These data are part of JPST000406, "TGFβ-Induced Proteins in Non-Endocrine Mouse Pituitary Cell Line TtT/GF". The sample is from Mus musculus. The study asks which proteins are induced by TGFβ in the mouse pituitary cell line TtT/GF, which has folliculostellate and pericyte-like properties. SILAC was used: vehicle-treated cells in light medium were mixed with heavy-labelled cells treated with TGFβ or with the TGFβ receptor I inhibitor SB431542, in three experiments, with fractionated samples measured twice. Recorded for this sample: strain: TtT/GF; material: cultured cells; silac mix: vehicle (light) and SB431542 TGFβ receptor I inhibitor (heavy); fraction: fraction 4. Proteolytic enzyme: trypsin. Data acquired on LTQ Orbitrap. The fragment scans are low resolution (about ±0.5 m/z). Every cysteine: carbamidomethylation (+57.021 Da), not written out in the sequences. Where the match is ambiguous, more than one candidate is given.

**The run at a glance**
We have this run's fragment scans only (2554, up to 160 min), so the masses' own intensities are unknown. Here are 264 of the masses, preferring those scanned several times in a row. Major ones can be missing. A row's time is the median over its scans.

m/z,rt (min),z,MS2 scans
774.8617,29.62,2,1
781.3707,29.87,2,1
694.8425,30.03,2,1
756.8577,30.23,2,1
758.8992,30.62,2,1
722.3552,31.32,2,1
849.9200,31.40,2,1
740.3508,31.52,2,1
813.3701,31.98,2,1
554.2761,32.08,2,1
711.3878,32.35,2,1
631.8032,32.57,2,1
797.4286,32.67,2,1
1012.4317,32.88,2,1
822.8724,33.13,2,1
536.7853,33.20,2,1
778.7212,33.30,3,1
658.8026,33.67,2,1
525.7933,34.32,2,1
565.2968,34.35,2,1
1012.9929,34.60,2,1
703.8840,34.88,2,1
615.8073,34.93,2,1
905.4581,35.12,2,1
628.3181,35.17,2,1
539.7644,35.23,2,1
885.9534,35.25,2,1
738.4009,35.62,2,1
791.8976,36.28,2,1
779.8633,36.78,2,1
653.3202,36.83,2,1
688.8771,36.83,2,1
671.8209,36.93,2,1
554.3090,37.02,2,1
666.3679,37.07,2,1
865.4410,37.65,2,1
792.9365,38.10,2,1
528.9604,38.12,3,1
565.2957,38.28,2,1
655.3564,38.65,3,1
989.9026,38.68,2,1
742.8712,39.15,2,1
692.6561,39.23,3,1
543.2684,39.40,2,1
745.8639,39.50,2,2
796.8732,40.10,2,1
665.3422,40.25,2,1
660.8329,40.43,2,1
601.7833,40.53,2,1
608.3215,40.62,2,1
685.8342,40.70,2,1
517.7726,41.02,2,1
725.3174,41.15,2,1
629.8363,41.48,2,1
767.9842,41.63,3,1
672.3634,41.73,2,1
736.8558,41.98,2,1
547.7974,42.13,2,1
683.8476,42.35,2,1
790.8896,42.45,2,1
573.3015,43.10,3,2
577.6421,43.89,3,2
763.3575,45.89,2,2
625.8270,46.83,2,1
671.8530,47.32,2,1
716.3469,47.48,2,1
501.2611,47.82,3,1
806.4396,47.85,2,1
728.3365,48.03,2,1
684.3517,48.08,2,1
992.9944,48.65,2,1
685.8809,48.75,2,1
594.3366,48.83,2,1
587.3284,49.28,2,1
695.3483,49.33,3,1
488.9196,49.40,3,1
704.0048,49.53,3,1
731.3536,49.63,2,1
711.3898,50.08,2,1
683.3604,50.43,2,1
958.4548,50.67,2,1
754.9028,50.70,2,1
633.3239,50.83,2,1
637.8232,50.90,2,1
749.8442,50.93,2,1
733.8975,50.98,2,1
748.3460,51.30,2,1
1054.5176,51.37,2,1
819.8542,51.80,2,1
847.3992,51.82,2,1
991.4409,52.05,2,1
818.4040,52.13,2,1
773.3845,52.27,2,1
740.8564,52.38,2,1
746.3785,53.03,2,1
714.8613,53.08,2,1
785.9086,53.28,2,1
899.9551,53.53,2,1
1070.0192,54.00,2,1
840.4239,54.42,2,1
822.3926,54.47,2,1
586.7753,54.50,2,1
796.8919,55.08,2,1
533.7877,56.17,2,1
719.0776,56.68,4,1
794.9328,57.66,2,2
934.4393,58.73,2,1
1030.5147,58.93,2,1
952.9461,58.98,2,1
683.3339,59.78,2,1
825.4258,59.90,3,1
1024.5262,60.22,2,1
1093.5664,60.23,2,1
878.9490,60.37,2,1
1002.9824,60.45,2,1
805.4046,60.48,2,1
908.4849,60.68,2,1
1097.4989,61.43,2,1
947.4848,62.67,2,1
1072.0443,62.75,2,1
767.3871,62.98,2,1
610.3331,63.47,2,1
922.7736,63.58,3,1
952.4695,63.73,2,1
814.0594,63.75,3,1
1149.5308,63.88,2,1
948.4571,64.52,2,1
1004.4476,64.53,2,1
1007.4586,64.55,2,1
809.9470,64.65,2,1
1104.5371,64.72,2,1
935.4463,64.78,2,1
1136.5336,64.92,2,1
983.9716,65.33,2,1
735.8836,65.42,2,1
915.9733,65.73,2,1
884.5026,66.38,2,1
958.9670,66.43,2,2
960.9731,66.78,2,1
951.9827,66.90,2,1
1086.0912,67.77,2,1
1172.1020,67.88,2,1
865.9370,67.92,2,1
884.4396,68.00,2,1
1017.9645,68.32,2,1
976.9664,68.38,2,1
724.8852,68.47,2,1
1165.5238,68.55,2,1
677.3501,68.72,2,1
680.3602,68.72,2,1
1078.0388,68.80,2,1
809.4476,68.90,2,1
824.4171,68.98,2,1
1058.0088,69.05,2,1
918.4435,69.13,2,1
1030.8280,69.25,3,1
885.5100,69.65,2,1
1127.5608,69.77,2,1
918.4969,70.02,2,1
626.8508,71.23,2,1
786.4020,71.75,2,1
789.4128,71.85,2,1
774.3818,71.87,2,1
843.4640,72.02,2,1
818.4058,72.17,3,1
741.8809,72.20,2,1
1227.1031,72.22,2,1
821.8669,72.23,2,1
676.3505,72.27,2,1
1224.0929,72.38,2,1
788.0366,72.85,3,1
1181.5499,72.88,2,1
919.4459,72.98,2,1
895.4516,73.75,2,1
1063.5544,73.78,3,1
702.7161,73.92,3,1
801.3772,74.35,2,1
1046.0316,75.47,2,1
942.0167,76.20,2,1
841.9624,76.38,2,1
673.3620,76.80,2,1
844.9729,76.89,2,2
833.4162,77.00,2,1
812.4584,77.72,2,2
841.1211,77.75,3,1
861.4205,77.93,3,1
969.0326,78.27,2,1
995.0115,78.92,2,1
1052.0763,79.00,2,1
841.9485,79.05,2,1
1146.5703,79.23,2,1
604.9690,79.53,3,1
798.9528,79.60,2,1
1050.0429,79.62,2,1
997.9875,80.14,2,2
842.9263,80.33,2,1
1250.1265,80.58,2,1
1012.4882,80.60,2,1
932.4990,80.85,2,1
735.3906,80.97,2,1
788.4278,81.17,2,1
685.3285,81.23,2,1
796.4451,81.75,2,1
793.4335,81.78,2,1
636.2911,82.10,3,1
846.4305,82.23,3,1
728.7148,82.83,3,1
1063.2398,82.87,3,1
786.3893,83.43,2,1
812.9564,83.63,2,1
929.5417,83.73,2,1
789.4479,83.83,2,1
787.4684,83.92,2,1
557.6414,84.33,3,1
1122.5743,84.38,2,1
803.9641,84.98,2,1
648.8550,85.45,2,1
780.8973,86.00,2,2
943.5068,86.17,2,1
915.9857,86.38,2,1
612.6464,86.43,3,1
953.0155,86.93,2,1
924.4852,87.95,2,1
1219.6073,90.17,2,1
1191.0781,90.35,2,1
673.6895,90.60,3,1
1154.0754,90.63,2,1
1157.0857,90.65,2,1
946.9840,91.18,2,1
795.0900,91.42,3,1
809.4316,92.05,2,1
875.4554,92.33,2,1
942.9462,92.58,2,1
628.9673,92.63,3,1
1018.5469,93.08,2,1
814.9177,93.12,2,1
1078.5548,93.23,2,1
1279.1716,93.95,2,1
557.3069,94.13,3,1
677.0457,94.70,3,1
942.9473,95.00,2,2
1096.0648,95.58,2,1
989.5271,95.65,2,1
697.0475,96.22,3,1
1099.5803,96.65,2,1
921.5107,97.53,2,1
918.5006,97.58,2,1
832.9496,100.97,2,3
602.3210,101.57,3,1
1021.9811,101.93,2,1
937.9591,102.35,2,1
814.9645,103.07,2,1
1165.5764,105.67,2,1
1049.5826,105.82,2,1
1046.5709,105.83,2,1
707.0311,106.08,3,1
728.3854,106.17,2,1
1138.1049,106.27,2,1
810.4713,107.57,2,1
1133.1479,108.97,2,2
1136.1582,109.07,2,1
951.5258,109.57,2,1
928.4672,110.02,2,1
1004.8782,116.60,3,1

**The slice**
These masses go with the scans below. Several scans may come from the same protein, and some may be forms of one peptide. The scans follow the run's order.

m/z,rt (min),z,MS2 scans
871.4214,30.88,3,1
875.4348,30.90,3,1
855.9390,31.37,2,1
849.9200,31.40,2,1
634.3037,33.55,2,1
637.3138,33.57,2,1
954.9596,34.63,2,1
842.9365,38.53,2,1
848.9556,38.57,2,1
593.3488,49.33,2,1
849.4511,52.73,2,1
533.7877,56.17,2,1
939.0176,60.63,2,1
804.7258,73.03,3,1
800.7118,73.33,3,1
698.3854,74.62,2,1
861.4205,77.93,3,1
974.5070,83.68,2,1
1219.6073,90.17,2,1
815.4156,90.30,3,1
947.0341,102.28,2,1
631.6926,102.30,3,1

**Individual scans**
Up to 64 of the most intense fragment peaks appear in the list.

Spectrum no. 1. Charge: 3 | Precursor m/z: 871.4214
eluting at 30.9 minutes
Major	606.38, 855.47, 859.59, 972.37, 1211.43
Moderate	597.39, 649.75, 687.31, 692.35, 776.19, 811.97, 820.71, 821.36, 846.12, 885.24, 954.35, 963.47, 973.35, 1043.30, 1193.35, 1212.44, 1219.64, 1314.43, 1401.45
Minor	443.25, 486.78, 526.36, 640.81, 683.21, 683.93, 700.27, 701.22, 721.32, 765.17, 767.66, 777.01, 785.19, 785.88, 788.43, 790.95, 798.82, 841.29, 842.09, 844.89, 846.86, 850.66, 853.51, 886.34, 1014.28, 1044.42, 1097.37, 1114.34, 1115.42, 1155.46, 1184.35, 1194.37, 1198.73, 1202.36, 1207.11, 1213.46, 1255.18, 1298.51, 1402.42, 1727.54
Plausible peptides:
1. AKPAAQSEEETATSPAASPTPQSAER (almost certain, 99%)
Protein: Eukaryotic translation initiation factor 3 subunit B (Eif3b, Q8JZQ9)
Peak identities: 443.25 y(8)(2+), 486.78 y(9)(2+), 606.38 y(12)(2+), 640.81 y(13)-H2O(2+), 649.75 y(13)(2+), 687.31 y(6), 692.35 b(14)-H2O(2+), 700.27 y(14)(2+), 701.22 b(14)(2+), 765.17 b(8)-H2O, 776.19 b(16)-H2O(2+), 785.19 b(16)(2+), 811.97 b(17)-H2O(2+), 820.71 b(17)(2+), 850.66 y(17)(2+), 855.47 b(18)-H2O(2+), 885.24 y(8), 886.34 y(8)+i, 954.35 b(20)-H2O(2+) or y(9)-H2O, 963.47 b(20)(2+), 972.37 y(9), 973.35 y(9)+i, 1014.28 y(20)-H2O(2+), 1043.30 y(10), 1044.42 y(10)+i, 1097.37 y(11)-NH3, 1193.35 y(12)-H2O, 1207.11 y(24)(2+), 1211.43 y(12), 1212.44 y(12)+i, 1219.64 b(25)(2+), 1298.51 y(13), 1314.43 b(13), 1401.45 b(14), 1402.42 b(14)+i, 1727.54 b(18)

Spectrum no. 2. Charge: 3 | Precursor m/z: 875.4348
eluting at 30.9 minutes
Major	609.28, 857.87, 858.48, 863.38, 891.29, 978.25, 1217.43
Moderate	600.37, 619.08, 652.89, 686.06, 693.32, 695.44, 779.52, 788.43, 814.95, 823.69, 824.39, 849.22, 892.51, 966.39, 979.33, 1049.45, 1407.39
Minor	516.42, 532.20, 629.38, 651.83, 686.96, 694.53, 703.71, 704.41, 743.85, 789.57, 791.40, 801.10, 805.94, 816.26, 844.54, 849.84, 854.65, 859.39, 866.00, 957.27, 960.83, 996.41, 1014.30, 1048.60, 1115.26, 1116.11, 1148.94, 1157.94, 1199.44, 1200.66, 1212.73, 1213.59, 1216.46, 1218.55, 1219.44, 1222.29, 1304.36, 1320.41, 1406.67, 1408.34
Plausible peptides:
1. AK(+6)PAAQSEEETATSPAASPTPQSAER(+6) (highly likely, 90%)
Protein: Eukaryotic translation initiation factor 3 subunit B (Eif3b, Q8JZQ9)
Peak identities: 609.28 y(12)(2+), 652.89 y(13)(2+), 693.32 y(6), 695.44 b(14)-H2O(2+), 704.41 b(14)(2+), 743.85 b(15)-H2O(2+), 788.43 b(16)(2+), 814.95 b(17)-H2O(2+), 823.69 b(17)(2+), 858.48 b(18)-H2O(2+), 891.29 y(8), 966.39 b(20)(2+), 978.25 y(9), 979.33 y(9)+i, 1049.45 y(10), 1157.94 b(24)(2+), 1199.44 y(12)-H2O, 1217.43 y(12), 1218.55 y(12)+i, 1222.29 b(25)(2+), 1304.36 y(13), 1320.41 b(13), 1407.39 b(14), 1408.34 b(14)+i

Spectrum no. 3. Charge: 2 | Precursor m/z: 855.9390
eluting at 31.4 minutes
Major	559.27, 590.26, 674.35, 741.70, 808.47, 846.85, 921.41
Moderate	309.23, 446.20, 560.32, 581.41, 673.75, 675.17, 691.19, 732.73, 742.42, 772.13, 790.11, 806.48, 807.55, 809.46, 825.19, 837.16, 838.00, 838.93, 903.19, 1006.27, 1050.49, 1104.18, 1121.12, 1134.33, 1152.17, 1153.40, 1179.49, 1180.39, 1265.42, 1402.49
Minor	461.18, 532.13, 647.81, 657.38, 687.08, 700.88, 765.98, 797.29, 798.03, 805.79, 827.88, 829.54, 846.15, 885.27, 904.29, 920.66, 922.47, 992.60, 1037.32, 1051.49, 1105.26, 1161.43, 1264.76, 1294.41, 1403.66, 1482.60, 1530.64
Plausible peptides:
1. VETSDEEIK(+6)DLHQR(+6) (almost certain, 99%)
Protein: Epoxide hydrolase 1 (Ephx1, Q9D379)
Peak identities: 309.23 y(2), 446.20 y(3), 461.18 y(7)(2+), 532.13 b(5), 559.27 y(4), 560.32 y(4)+i, 581.41 y(9)-H2O(2+), 590.26 y(9)(2+), 647.81 y(10)(2+), 657.38 y(5)-NH3, 674.35 y(5), 675.17 y(5)+i, 691.19 y(11)(2+), 741.70 y(12)(2+), 765.98 b(13)(2+), 772.13 b(7)-H2O, 790.11 b(7), 806.48 y(13)(2+), 808.47 y(6), 809.46 y(6)+i, 846.85 precursor-H2O(2+), 885.27 b(8)-H2O, 903.19 b(8), 904.29 b(8)+i, 921.41 y(7), 922.47 y(7)+i, 1037.32 b(9), 1050.49 y(8), 1051.49 y(8)+i, 1134.33 b(10)-H2O, 1152.17 b(10), 1161.43 y(9)-H2O, 1179.49 y(9), 1180.39 y(9)+i, 1265.42 b(11), 1294.41 y(10), 1402.49 b(12), 1403.66 b(12)+i, 1482.60 y(12), 1530.64 b(13)

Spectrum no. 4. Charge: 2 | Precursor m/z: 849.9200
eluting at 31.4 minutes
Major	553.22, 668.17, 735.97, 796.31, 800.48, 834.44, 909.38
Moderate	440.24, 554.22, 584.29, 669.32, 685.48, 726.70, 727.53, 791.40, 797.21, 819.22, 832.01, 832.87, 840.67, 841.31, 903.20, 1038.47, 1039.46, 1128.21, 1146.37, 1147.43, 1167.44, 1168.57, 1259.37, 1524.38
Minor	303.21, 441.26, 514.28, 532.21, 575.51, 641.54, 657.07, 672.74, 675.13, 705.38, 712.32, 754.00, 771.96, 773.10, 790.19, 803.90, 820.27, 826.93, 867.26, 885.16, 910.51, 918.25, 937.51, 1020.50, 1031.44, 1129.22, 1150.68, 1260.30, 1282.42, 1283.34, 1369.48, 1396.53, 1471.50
Against scan 3, this peptide measures about 12.04 Da lighter. Shared peaks include scan 3's b(5), b(7) and b(8). Shifted by that mass, divided by the ion's charge: that scan's y(6) to 796.31, y(7) to 909.38, y(8) to 1038.47, y(9) to 1167.44, y(9)(2+) to 584.29.
Plausible peptides:
1. VETSDEEIKDLHQR (almost certain, 99%)
Protein: Epoxide hydrolase 1 (Ephx1, Q9D379)
Peak identities: 303.21 y(2), 440.24 y(3), 441.26 y(3)+i, 532.21 b(5), 553.22 y(4), 554.22 y(4)+i, 584.29 y(9)(2+), 668.17 y(5), 669.32 y(5)+i, 685.48 y(11)(2+), 726.70 y(12)-H2O(2+), 735.97 y(12)(2+), 790.19 b(7), 791.40 y(13)-H2O(2+), 796.31 y(6), 797.21 y(6)+i, 800.48 y(13)(2+), 840.67 precursor-H2O(2+), 885.16 b(8)-H2O, 903.20 b(8), 909.38 y(7), 910.51 y(7)+i, 1020.50 y(8)-H2O, 1031.44 b(9), 1038.47 y(8), 1039.46 y(8)+i, 1146.37 b(10), 1147.43 b(10)+i, 1167.44 y(9), 1168.57 y(9)+i, 1259.37 b(11), 1260.30 b(11)+i, 1282.42 y(10), 1369.48 y(11), 1396.53 b(12)

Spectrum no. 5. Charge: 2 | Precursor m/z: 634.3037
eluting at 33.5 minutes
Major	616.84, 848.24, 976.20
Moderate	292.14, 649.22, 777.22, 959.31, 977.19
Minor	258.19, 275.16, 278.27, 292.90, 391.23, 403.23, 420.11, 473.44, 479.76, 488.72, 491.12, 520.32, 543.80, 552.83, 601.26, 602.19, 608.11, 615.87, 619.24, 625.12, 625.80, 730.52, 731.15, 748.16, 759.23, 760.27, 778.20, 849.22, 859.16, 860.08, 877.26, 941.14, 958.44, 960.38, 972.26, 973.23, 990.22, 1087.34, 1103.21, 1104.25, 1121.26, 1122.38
Plausible peptides:
1. YQQAQEEIMK (almost certain, 99%)
Protein: Ankycorbin (Rai14, Q9EP71)
Peak identities: 275.16 b(2)-NH3, 278.27 y(2), 292.14 b(2), 391.23 y(3), 420.11 b(3), 479.76 y(8)-H2O(2+), 488.72 y(8)(2+), 491.12 b(4), 520.32 y(4), 543.80 y(9)-H2O(2+), 552.83 y(9)(2+), 619.24 b(5), 625.12 precursor-H2O(2+), 649.22 y(5), 748.16 b(6), 759.23 y(6)-H2O, 777.22 y(6), 778.20 y(6)+i, 848.24 y(7), 849.22 y(7)+i, 877.26 b(7), 958.44 y(8)-H2O, 959.31 y(8)-NH3, 960.38 y(8)-NH3+i, 973.23 b(8)-NH3, 976.20 y(8), 977.19 y(8)+i, 990.22 b(8), 1087.34 y(9)-NH3, 1121.26 b(9), 1122.38 b(9)+i

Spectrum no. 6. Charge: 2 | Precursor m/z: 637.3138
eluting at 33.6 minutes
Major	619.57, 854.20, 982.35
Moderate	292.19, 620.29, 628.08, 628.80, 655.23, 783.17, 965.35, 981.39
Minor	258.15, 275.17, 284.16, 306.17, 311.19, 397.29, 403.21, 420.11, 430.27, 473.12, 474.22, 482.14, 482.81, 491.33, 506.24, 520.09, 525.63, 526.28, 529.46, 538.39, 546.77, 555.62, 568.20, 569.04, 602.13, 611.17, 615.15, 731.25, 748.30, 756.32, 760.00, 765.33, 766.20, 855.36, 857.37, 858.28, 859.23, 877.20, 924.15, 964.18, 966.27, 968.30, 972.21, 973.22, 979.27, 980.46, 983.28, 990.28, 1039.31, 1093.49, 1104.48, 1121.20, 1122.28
Relative to scan 5, this peptide measures about 6.02 Da heavier. The peaks in common include scan 5's b(2), b(3), b(4), b(6), b(7), b(8) and b(9). Moved by the same mass: scan 5's y(2) to 284.16, y(3) to 397.29, y(4) to 526.28, y(5) to 655.23, y(6) to 783.17.
Plausible peptides:
1. YQQAQEEIMK(+6) (almost certain, 99%)
Protein: Ankycorbin (Rai14, Q9EP71)
Peak identities: 275.17 b(2)-NH3, 284.16 y(2), 292.19 b(2), 397.29 y(3), 420.11 b(3), 474.22 b(4)-NH3, 491.33 b(4), 526.28 y(4), 555.62 y(9)(2+), 602.13 b(5)-NH3, 628.08 precursor-H2O(2+), 655.23 y(5), 748.30 b(6), 783.17 y(6), 854.20 y(7), 855.36 y(7)+i, 877.20 b(7), 965.35 y(8)-NH3, 966.27 y(8)-NH3+i, 972.21 b(8)-H2O, 973.22 b(8)-H2O+i, 982.35 y(8), 983.28 y(8)+i, 990.28 b(8), 1121.20 b(9), 1122.28 b(9)+i

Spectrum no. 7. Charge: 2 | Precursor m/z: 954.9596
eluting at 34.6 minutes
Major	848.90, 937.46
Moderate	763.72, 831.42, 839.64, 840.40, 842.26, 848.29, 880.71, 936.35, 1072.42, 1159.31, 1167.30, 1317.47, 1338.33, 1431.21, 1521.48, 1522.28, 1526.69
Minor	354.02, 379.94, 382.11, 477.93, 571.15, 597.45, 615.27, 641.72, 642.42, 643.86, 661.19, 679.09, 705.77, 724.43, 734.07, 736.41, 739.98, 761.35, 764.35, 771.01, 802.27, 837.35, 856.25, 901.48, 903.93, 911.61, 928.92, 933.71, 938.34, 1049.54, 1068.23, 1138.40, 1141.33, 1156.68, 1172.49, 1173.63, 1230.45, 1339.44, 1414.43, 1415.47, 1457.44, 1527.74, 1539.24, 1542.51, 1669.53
Plausible peptides:
1. LVHQNSASDDAEASMISK(+6) (almost certain, 99%)
Protein: Cullin-1 (Cul1, Q9WTX6)
Peak identities: 571.15 y(5), 661.19 b(6)-H2O, 679.09 b(6), 837.35 b(8), 839.64 y(16)-H2O(2+), 842.26 y(8), 848.90 y(16)(2+), 1072.42 y(10), 1138.40 b(11), 1141.33 y(11)-H2O, 1159.31 y(11), 1230.45 y(12), 1317.47 y(13), 1338.33 b(13), 1339.44 b(13)+i, 1414.43 y(14)-NH3, 1415.47 y(14)-NH3+i, 1542.51 y(15)-NH3, 1669.53 b(16)

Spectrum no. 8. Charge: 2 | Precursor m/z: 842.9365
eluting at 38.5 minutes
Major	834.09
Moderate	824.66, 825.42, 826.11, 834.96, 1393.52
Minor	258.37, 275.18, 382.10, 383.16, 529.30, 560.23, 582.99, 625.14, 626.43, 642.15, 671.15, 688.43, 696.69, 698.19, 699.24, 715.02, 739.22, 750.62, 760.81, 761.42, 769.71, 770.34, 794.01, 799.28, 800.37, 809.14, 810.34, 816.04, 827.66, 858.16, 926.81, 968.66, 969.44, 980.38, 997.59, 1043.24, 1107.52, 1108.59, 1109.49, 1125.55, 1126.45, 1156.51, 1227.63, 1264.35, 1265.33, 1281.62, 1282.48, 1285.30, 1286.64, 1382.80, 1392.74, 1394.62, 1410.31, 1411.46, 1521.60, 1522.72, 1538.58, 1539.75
Plausible peptides:
1. QRDELGQGLQGVEQK (almost certain, 99%)
Protein: Cytoskeleton-associated protein 4 (Ckap4, Q8BMK4)
Peak identities: 383.16 b(3)-NH3, 560.23 y(5), 769.71 b(14)(2+) or y(14)-H2O(2+), 799.28 a(7), 834.09 precursor-H2O(2+), 1043.24 y(10), 1156.51 y(11), 1264.35 b(12)-NH3, 1265.33 b(12)-NH3+i, 1285.30 y(12), 1393.52 b(13)-NH3, 1394.62 b(13)-NH3+i, 1410.31 b(13), 1411.46 b(13)+i, 1521.60 b(14)-NH3, 1522.72 b(14)-NH3+i

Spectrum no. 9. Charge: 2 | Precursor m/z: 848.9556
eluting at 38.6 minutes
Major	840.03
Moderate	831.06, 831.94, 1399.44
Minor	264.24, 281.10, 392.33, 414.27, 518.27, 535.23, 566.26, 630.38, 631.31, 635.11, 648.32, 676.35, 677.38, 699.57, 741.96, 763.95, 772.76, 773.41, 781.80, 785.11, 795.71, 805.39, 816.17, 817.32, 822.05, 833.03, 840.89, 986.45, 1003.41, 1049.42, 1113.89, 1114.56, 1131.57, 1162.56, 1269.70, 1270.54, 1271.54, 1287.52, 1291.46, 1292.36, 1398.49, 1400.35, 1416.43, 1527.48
Plausible peptides:
1. QR(+6)DELGQGLQGVEQK(+6) (almost certain, 99%)
Protein: Cytoskeleton-associated protein 4 (Ckap4, Q8BMK4)
Peak identities: 281.10 y(2), 518.27 b(4)-NH3, 566.26 y(5), 772.76 b(14)(2+), 816.17 b(7)-NH3, 817.32 b(7)-NH3+i, 840.03 precursor-H2O(2+), 986.45 b(9)-NH3, 1003.41 b(9), 1049.42 y(10), 1131.57 b(10), 1162.56 y(11), 1270.54 b(12)-NH3, 1271.54 b(12)-NH3+i, 1287.52 b(12), 1291.46 y(12), 1292.36 y(12)+i, 1398.49 b(13)-H2O, 1399.44 b(13)-NH3, 1400.35 b(13)-NH3+i

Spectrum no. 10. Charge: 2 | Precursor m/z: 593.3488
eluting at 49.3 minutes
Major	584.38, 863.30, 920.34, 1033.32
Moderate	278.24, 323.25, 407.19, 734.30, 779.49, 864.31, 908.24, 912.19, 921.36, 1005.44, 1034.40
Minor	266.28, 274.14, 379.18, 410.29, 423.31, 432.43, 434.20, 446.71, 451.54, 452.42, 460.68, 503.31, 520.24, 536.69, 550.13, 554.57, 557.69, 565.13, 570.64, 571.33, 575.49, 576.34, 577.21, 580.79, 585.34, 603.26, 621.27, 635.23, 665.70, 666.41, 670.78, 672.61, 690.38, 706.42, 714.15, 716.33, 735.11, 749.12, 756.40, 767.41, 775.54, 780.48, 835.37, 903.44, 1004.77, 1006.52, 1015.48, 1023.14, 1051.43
Plausible peptides:
1. R(+6)DELTLEGIK(+6) (almost certain, 99%)
Protein: Eukaryotic initiation factor 4A-III (Eif4a3, Q91VC3)
Peak identities: 266.28 y(2), 278.24 b(2), 323.25 y(3), 379.18 a(3), 407.19 b(3), 434.20 y(4)-H2O, 520.24 b(4), 584.38 precursor-H2O(2+), 603.26 b(5)-H2O, 621.27 b(5), 666.41 y(6), 716.33 b(6)-H2O, 734.30 b(6), 735.11 b(6)+i, 779.49 y(7), 780.48 y(7)+i, 863.30 b(7), 864.31 b(7)+i, 903.44 b(8)-NH3, 908.24 y(8), 920.34 b(8), 921.36 b(8)+i, 1005.44 y(9)-H2O or a(9), 1015.48 b(9)-H2O, 1033.32 b(9), 1034.40 b(9)+i

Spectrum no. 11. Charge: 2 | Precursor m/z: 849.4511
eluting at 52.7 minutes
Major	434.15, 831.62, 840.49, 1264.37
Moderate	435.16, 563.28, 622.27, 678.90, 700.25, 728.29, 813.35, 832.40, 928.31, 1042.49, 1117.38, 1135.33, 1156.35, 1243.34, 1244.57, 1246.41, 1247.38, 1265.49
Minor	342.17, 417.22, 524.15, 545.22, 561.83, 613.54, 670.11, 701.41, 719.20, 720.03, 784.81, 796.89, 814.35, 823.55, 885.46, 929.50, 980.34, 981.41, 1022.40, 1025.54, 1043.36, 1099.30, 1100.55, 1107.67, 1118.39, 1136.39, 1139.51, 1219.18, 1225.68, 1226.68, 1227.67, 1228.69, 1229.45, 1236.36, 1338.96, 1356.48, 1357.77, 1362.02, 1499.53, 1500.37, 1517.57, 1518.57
Plausible peptides:
1. ELVLSNNDLHEPGVR(+6) (almost certain, 99%)
Protein: Ribonuclease inhibitor (Rnh1, Q91VI7)
Peak identities: 342.17 b(3), 417.22 y(4)-NH3, 434.15 y(4), 435.16 y(4)+i, 524.15 b(5)-H2O, 545.22 y(5)-H2O, 563.28 y(5), 622.27 y(11)(2+), 678.90 y(12)(2+), 700.25 y(6), 701.41 y(6)+i, 728.29 y(13)(2+), 784.81 y(14)(2+), 813.35 y(7), 814.35 y(7)+i, 840.49 precursor-H2O(2+), 928.31 y(8), 929.50 y(8)+i, 980.34 b(9)-H2O, 1042.49 y(9), 1043.36 y(9)+i, 1117.38 b(10)-H2O, 1135.33 b(10), 1136.39 b(10)+i, 1139.51 y(10)-NH3, 1156.35 y(10), 1236.36 a(11), 1243.34 y(11), 1246.41 b(11)-H2O, 1264.37 b(11), 1265.49 b(11)+i, 1356.48 y(12), 1499.53 b(14)-H2O, 1500.37 b(14)-H2O+i, 1517.57 b(14), 1518.57 b(14)+i

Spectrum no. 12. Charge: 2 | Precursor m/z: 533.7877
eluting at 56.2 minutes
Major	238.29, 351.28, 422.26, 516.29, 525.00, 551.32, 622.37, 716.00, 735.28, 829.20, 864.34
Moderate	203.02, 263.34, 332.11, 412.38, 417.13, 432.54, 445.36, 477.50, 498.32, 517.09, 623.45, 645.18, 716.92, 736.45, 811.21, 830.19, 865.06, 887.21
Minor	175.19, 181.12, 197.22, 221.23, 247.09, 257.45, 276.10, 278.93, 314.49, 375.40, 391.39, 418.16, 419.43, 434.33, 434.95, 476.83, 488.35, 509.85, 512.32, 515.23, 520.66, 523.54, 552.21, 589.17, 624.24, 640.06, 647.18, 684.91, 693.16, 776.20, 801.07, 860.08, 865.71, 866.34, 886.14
Plausible peptides:
1. AMEIAEALGR(+6) (almost certain, 99%)
Protein: UDP-glucuronosyltransferase 1A6 (Ugt1a6, Q64435) (or a close relative)
Peak identities: 175.19 a(2), 181.12 y(1), 203.02 b(2), 238.29 y(2), 332.11 b(3), 351.28 y(3), 417.13 a(4), 422.26 y(4), 445.36 b(4), 498.32 b(5)-H2O or y(9)(2+), 516.29 b(5), 525.00 precursor-H2O(2+), 551.32 y(5), 552.21 y(5)+i, 622.37 y(6), 623.45 y(6)+i, 645.18 b(6), 735.28 y(7), 736.45 y(7)+i, 829.20 b(8), 830.19 b(8)+i, 864.34 y(8)

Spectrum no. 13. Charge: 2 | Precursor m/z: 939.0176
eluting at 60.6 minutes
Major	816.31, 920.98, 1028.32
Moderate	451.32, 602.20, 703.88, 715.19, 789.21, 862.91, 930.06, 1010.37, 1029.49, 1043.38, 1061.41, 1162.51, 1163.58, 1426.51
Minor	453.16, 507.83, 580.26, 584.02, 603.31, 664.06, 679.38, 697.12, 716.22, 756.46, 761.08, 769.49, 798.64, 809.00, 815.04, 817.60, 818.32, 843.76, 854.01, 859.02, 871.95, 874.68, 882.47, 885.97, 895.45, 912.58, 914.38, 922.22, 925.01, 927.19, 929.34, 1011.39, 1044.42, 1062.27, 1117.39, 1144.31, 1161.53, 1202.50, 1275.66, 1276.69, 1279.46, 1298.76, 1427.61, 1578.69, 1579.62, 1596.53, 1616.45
Plausible peptides:
1. EIIDMIK(+6)PDHVEGIQK(+6) (almost certain, 99%)
Protein: Kinectin (Ktn1, Q61595)
Peak identities: 451.32 y(4), 453.16 b(4)-H2O, 580.26 y(5), 584.02 b(5)-H2O, 602.20 b(5), 603.31 b(5)+i, 679.38 y(6), 697.12 b(6)-H2O, 703.88 y(12)(2+), 715.19 b(6), 716.22 b(6)+i, 816.31 y(7), 854.01 b(15)-H2O(2+), 862.91 b(15)(2+), 914.38 y(8)-NH3, 929.34 b(8)-NH3, 930.06 precursor-H2O(2+), 1010.37 y(9)-H2O, 1028.32 y(9), 1029.49 y(9)+i, 1043.38 b(9)-H2O, 1061.41 b(9), 1062.27 b(9)+i, 1162.51 y(10), 1163.58 y(10)+i, 1275.66 y(11), 1276.69 y(11)+i, 1279.46 b(11)-H2O, 1426.51 b(12), 1427.61 b(12)+i, 1578.69 b(14)-H2O, 1596.53 b(14)

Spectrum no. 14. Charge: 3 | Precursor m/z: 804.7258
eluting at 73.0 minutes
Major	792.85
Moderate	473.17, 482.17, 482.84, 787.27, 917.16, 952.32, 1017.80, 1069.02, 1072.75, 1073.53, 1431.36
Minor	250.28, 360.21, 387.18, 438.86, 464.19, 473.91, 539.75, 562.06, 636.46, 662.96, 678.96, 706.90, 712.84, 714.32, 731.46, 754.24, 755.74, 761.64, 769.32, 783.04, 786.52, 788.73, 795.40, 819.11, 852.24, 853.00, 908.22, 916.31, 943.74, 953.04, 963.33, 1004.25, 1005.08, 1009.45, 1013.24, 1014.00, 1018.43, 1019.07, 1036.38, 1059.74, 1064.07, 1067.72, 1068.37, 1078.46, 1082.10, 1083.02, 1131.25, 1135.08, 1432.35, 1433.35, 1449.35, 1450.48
Plausible peptides:
1. EFTMAEIEHFVDPTEK(+6)DHPK(+6) (almost certain, 99%)
Protein: Glycine--tRNA ligase (Gars1, Q9CZD3)
Peak identities: 250.28 y(2), 360.21 b(3)-H2O, 387.18 y(3), 482.17 y(8)(2+) or y(12)-H2O(3+), 539.75 y(9)(2+), 636.46 y(5), 662.96 y(11)(2+), 731.46 y(12)(2+), 787.27 y(13)-H2O(2+) or y(13)-NH3(2+), 917.16 y(15)(2+), 952.32 y(16)(2+), 1017.80 y(17)(2+), 1069.02 y(18)(2+), 1078.46 y(9), 1082.10 b(18)(2+)

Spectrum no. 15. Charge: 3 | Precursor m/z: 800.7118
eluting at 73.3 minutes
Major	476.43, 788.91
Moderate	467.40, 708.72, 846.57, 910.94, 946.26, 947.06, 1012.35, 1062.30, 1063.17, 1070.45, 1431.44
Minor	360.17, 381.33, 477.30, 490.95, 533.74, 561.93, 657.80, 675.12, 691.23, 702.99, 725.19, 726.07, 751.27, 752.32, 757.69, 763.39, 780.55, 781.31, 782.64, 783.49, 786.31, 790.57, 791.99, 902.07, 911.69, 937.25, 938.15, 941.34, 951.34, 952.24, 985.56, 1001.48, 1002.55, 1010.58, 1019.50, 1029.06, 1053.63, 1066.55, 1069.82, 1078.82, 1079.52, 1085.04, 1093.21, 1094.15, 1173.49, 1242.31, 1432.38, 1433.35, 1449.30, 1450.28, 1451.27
Relative to scan 14, this peptide measures about 12.04 Da lighter. Moved by the same mass, divided by the ion's charge: that scan's y(9) to 1066.55, y(15)(2+) to 910.94, y(16)(2+) to 946.26.
Plausible peptides:
1. EFTMAEIEHFVDPTEKDHPK (almost certain, 99%)
Protein: Glycine--tRNA ligase (Gars1, Q9CZD3)
Peak identities: 360.17 b(3)-H2O, 381.33 y(3), 467.40 y(8)-H2O(2+) or b(8)-H2O(2+), 476.43 y(8)(2+) or b(8)(2+), 691.23 b(6)-H2O, 708.72 y(18)(3+), 846.57 y(14)(2+), 910.94 y(15)(2+), 946.26 y(16)(2+), 1001.48 b(17)-H2O(2+), 1010.58 b(17)(2+), 1012.35 y(17)(2+), 1062.30 y(18)(2+), 1066.55 y(9)

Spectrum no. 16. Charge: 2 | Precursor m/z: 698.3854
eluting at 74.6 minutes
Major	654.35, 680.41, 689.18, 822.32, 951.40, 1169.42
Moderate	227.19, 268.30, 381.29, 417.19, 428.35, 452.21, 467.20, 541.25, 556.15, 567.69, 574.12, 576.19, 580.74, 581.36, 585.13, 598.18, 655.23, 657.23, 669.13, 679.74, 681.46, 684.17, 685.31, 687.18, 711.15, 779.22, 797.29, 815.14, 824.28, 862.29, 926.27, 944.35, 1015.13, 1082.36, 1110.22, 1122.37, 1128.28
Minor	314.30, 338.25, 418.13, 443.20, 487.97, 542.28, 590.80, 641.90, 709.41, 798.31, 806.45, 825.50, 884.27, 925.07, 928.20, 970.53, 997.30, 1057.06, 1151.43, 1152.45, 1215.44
Plausible peptides:
1. LLSMELQEALSR(+6) (almost certain, 99%)
Protein: Protein canopy homolog 4 (Cnpy4, Q8BQ47)
Peak identities: 227.19 b(2), 268.30 y(2), 314.30 b(3), 381.29 y(3), 417.19 a(4), 452.21 y(4), 556.15 b(5)-H2O, 574.12 b(5), 581.36 y(5), 585.13 y(10)(2+), 641.90 y(11)(2+), 669.13 b(6)-H2O, 687.18 b(6), 689.18 precursor-H2O(2+), 709.41 y(6), 797.29 b(7)-H2O, 798.31 b(7)-H2O+i, 815.14 b(7), 822.32 y(7), 926.27 b(8)-H2O, 944.35 b(8), 951.40 y(8), 997.30 b(9)-H2O, 1082.36 y(9), 1128.28 b(10), 1151.43 y(10)-H2O, 1169.42 y(10), 1215.44 b(11)

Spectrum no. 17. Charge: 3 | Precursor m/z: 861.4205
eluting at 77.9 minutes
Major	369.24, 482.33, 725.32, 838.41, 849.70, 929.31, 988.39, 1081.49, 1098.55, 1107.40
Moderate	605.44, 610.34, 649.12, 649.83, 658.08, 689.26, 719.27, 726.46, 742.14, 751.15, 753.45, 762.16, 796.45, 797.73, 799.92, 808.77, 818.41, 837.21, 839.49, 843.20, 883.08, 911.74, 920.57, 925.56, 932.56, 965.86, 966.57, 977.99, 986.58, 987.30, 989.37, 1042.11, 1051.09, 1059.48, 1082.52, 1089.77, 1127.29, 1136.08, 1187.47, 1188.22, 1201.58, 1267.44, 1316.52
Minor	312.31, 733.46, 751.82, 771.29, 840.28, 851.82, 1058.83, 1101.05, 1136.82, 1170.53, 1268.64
Plausible peptides:
1. YTEHSTVGLAQQWDQLDQLGMR(+6) (almost certain, 99%)
Protein: Spectrin alpha chain, non-erythrocytic 1 (Sptan1, P16546)
Peak identities: 369.24 y(3), 482.33 y(4), 610.34 y(5), 719.27 b(6), 725.32 y(6), 726.46 y(6)+i, 751.82 b(13)(2+), 753.45 y(12)-H2O(2+), 797.73 y(13)(2+), 799.92 b(14)-H2O(2+), 808.77 b(14)(2+), 818.41 b(7), 838.41 y(7), 839.49 y(7)+i, 883.08 y(15)(2+), 920.57 b(16)-H2O(2+), 929.31 b(16)(2+), 932.56 y(16)(2+), 966.57 y(8), 977.99 b(17)-H2O(2+), 988.39 b(9), 989.37 b(9)+i, 1042.11 b(18)-H2O(2+), 1051.09 b(18)(2+), 1059.48 b(10), 1081.49 y(9), 1082.52 y(9)+i, 1098.55 b(19)-H2O(2+), 1107.40 b(19)(2+), 1136.08 b(20)(2+), 1187.47 b(11), 1201.58 b(21)(2+), 1267.44 y(10), 1268.64 y(10)+i

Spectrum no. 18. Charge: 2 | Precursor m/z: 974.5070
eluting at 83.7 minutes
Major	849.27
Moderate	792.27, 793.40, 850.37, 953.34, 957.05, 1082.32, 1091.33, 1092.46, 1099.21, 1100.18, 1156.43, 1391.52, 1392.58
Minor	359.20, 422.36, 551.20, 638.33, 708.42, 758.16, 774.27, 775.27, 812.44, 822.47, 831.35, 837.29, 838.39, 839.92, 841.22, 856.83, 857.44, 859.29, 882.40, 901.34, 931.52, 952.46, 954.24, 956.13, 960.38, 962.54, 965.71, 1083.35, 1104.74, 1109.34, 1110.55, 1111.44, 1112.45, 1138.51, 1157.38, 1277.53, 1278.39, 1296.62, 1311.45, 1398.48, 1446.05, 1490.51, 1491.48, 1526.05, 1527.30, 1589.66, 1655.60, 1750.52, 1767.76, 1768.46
Plausible peptides:
1. VMQVVNWLEGPGSEQLR(+6) (almost certain, 99%)
Protein: SEC14 domain and spectrin repeat-containing protein 1 (Sestd1, Q80UK0)
Peak identities: 551.20 y(4), 638.33 y(5), 774.27 y(7)-H2O, 792.27 y(7), 793.40 y(7)+i, 831.35 y(8)-H2O, 849.27 y(8), 850.37 y(8)+i, 857.44 b(7), 859.29 y(15)(2+), 952.46 b(8)-H2O, 953.34 b(8)-NH3, 954.24 b(8)-NH3+i, 960.38 y(9)-H2O, 1082.32 b(9)-NH3, 1083.35 b(9)-NH3+i, 1091.33 y(10), 1092.46 y(10)+i, 1138.51 b(10)-H2O, 1156.43 b(10), 1157.38 b(10)+i, 1277.53 y(11), 1278.39 y(11)+i, 1391.52 y(12), 1392.58 y(12)+i, 1490.51 y(13), 1491.48 y(13)+i, 1589.66 y(14), 1767.76 b(16)

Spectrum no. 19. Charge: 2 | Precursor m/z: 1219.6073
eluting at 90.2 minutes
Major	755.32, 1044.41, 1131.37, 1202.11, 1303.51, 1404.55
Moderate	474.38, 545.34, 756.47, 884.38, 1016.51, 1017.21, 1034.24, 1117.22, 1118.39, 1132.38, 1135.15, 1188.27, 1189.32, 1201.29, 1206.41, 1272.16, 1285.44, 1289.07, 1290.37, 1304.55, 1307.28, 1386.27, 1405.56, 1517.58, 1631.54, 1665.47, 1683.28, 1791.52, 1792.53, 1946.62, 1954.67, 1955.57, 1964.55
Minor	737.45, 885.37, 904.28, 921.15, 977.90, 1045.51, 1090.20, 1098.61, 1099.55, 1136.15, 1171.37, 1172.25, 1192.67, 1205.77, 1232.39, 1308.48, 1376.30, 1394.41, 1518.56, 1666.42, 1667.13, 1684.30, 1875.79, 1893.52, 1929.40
Plausible peptides:
1. LQLEYCNLTATSCEPLASVLR (almost certain, 99%)
Protein: Ribonuclease inhibitor (Rnh1, Q91VI7)
Peak identities: 545.34 y(5), 737.45 y(7)-H2O, 755.32 y(7), 756.47 y(7)+i, 884.38 y(8), 885.37 y(8)+i, 904.28 b(7)-NH3, 921.15 b(7), 977.90 y(17)(2+), 1017.21 b(8)-NH3, 1034.24 b(8), 1044.41 y(9), 1045.51 y(9)+i, 1117.22 b(9)-H2O, 1118.39 b(9)-NH3, 1131.37 y(10), 1132.38 y(10)+i, 1135.15 b(9), 1136.15 b(9)+i, 1188.27 b(10)-H2O, 1189.32 b(10)-NH3, 1206.41 b(10), 1232.39 y(11), 1285.44 y(12)-H2O, 1290.37 b(11)-NH3, 1303.51 y(12), 1304.55 y(12)+i, 1307.28 b(11), 1376.30 b(12)-H2O, 1394.41 b(12), 1404.55 y(13), 1405.56 y(13)+i, 1517.58 y(14), 1518.56 y(14)+i, 1631.54 y(15), 1665.47 b(14)-H2O, 1666.42 b(14)-H2O+i, 1683.28 b(14), 1684.30 b(14)+i, 1791.52 y(16), 1792.53 y(16)+i, 1875.79 b(16)-H2O, 1893.52 b(16), 1946.62 b(17)-H2O, 1954.67 y(17), 1955.57 y(17)+i, 1964.55 b(17)

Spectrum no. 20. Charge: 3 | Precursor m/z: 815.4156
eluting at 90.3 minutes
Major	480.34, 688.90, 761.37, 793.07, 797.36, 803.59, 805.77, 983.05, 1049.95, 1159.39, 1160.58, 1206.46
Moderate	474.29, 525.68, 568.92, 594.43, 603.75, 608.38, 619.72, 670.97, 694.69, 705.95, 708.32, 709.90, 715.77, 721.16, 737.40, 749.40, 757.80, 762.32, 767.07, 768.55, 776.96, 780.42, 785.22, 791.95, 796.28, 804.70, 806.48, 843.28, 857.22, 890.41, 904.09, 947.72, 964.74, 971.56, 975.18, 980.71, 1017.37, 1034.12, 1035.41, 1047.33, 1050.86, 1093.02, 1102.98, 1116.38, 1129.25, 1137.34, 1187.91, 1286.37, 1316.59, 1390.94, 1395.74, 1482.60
Against scan 19, this peptide measures about 6.02 Da heavier. Shared peaks include scan 19's b(10). Moved by the same mass: that scan's y(7) to 761.37, y(8) to 890.41, y(10) to 1137.34.
Plausible peptides:
1. LQLEYCNLTATSCEPLASVLR(+6) (highly likely, 90%)
Protein: Ribonuclease inhibitor (Rnh1, Q91VI7)
Peak identities: 480.34 y(4), 525.68 y(9)(2+), 603.75 b(10)(2+), 619.72 y(11)(2+), 688.90 b(12)-H2O(2+), 705.95 y(13)(2+), 761.37 y(7), 890.41 y(8), 947.72 b(16)(2+), 983.05 b(17)(2+), 1017.37 b(8)-NH3 or b(18)-H2O(2+), 1137.34 y(10), 1206.46 b(10)

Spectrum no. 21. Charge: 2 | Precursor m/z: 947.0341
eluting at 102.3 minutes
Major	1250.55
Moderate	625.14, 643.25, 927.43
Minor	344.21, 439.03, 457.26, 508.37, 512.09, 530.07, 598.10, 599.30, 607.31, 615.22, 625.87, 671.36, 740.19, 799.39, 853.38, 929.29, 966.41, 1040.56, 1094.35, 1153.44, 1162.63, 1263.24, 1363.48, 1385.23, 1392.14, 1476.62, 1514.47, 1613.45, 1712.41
Plausible peptides:
1. WTELLPLIQQYEVVR(+6) (almost certain, 99%)
Protein: Ribonuclease inhibitor (Rnh1, Q91VI7)
Peak identities: 508.37 y(4), 512.09 b(4)-H2O, 530.07 b(4), 615.22 a(5), 625.14 b(5)-H2O, 625.87 y(10)(2+), 643.25 b(5), 671.36 y(5), 799.39 y(6), 853.38 b(7), 927.43 y(7), 966.41 b(8), 1040.56 y(8), 1250.55 y(10), 1363.48 y(11), 1476.62 y(12), 1514.47 b(12)

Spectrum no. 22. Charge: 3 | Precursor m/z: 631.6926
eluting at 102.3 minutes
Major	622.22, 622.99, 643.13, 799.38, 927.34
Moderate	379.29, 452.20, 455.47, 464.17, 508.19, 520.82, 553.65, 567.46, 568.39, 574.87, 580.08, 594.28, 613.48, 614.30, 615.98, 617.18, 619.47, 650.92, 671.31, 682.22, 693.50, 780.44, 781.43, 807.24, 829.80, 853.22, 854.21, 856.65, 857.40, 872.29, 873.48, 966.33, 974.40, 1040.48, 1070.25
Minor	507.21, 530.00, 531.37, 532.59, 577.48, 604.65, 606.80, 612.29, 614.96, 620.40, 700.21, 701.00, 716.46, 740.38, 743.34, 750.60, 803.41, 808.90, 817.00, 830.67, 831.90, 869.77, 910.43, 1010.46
The same neutral mass as scan 21, in a different charge state and at about the same time. Recurring here: that scan's b(5), b(7), b(8), y(4), y(5), y(6), y(7) and y(8).
Plausible peptides:
1. WTELLPLIQQYEVVR(+6) (almost certain, 99%)
Protein: Ribonuclease inhibitor (Rnh1, Q91VI7)
Peak identities: 379.29 y(3), 464.17 y(7)(2+), 508.19 y(4), 520.82 y(8)(2+), 530.00 b(4), 577.48 y(9)(2+), 612.29 b(10)(2+), 643.13 b(5), 671.31 y(5), 682.22 y(11)(2+), 693.50 b(11)(2+), 740.38 b(6), 799.38 y(6), 803.41 y(13)(2+), 807.24 b(13)(2+), 853.22 b(7), 927.34 y(7), 966.33 b(8), 1040.48 y(8)

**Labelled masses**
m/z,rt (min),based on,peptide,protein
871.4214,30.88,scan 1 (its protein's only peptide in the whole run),AKPAAQSEEETATSPAASPTPQSAER,Eif3b (rests on one peptide)
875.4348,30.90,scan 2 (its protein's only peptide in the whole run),AK(+6)PAAQSEEETATSPAASPTPQSAER(+6),Eif3b (rests on one peptide)
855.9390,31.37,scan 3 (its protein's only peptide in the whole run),VETSDEEIK(+6)DLHQR(+6),Ephx1 (rests on one peptide)
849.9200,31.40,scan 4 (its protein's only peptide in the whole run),VETSDEEIKDLHQR,Ephx1 (rests on one peptide)
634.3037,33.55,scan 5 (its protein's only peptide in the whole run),YQQAQEEIMK,Rai14 (rests on one peptide)
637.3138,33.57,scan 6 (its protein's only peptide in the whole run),YQQAQEEIMK(+6),Rai14 (rests on one peptide)
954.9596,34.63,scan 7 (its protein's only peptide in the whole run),LVHQNSASDDAEASMISK(+6),Cul1 (rests on one peptide)
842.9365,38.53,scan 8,QRDELGQGLQGVEQK,Ckap4
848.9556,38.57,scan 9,QR(+6)DELGQGLQGVEQK(+6),Ckap4
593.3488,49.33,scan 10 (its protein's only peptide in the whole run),R(+6)DELTLEGIK(+6),Eif4a3 (rests on one peptide)
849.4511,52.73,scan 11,ELVLSNNDLHEPGVR(+6),Rnh1
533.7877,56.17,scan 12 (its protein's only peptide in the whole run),AMEIAEALGR(+6),Ugt1a6 (or a close relative) (rests on one peptide)
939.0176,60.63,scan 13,EIIDMIK(+6)PDHVEGIQK(+6),Ktn1
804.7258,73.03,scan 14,EFTMAEIEHFVDPTEK(+6)DHPK(+6),Gars1
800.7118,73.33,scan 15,EFTMAEIEHFVDPTEKDHPK,Gars1
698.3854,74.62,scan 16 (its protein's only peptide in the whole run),LLSMELQEALSR(+6),Cnpy4 (rests on one peptide)
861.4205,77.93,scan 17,YTEHSTVGLAQQWDQLDQLGMR(+6),Sptan1
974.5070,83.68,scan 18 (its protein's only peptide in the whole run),VMQVVNWLEGPGSEQLR(+6),Sestd1 (rests on one peptide)
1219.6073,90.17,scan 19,LQLEYCNLTATSCEPLASVLR,Rnh1
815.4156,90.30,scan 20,LQLEYCNLTATSCEPLASVLR(+6),Rnh1
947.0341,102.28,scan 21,WTELLPLIQQYEVVR(+6),Rnh1
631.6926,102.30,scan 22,WTELLPLIQQYEVVR(+6),Rnh1

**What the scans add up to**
- Scans 11, 19, 20, 21 and 22: 3 peptides of Ribonuclease inhibitor (Rnh1, Q91VI7). These scans cover residues 15-29, 142-162 and 169-183 of its 456 residues.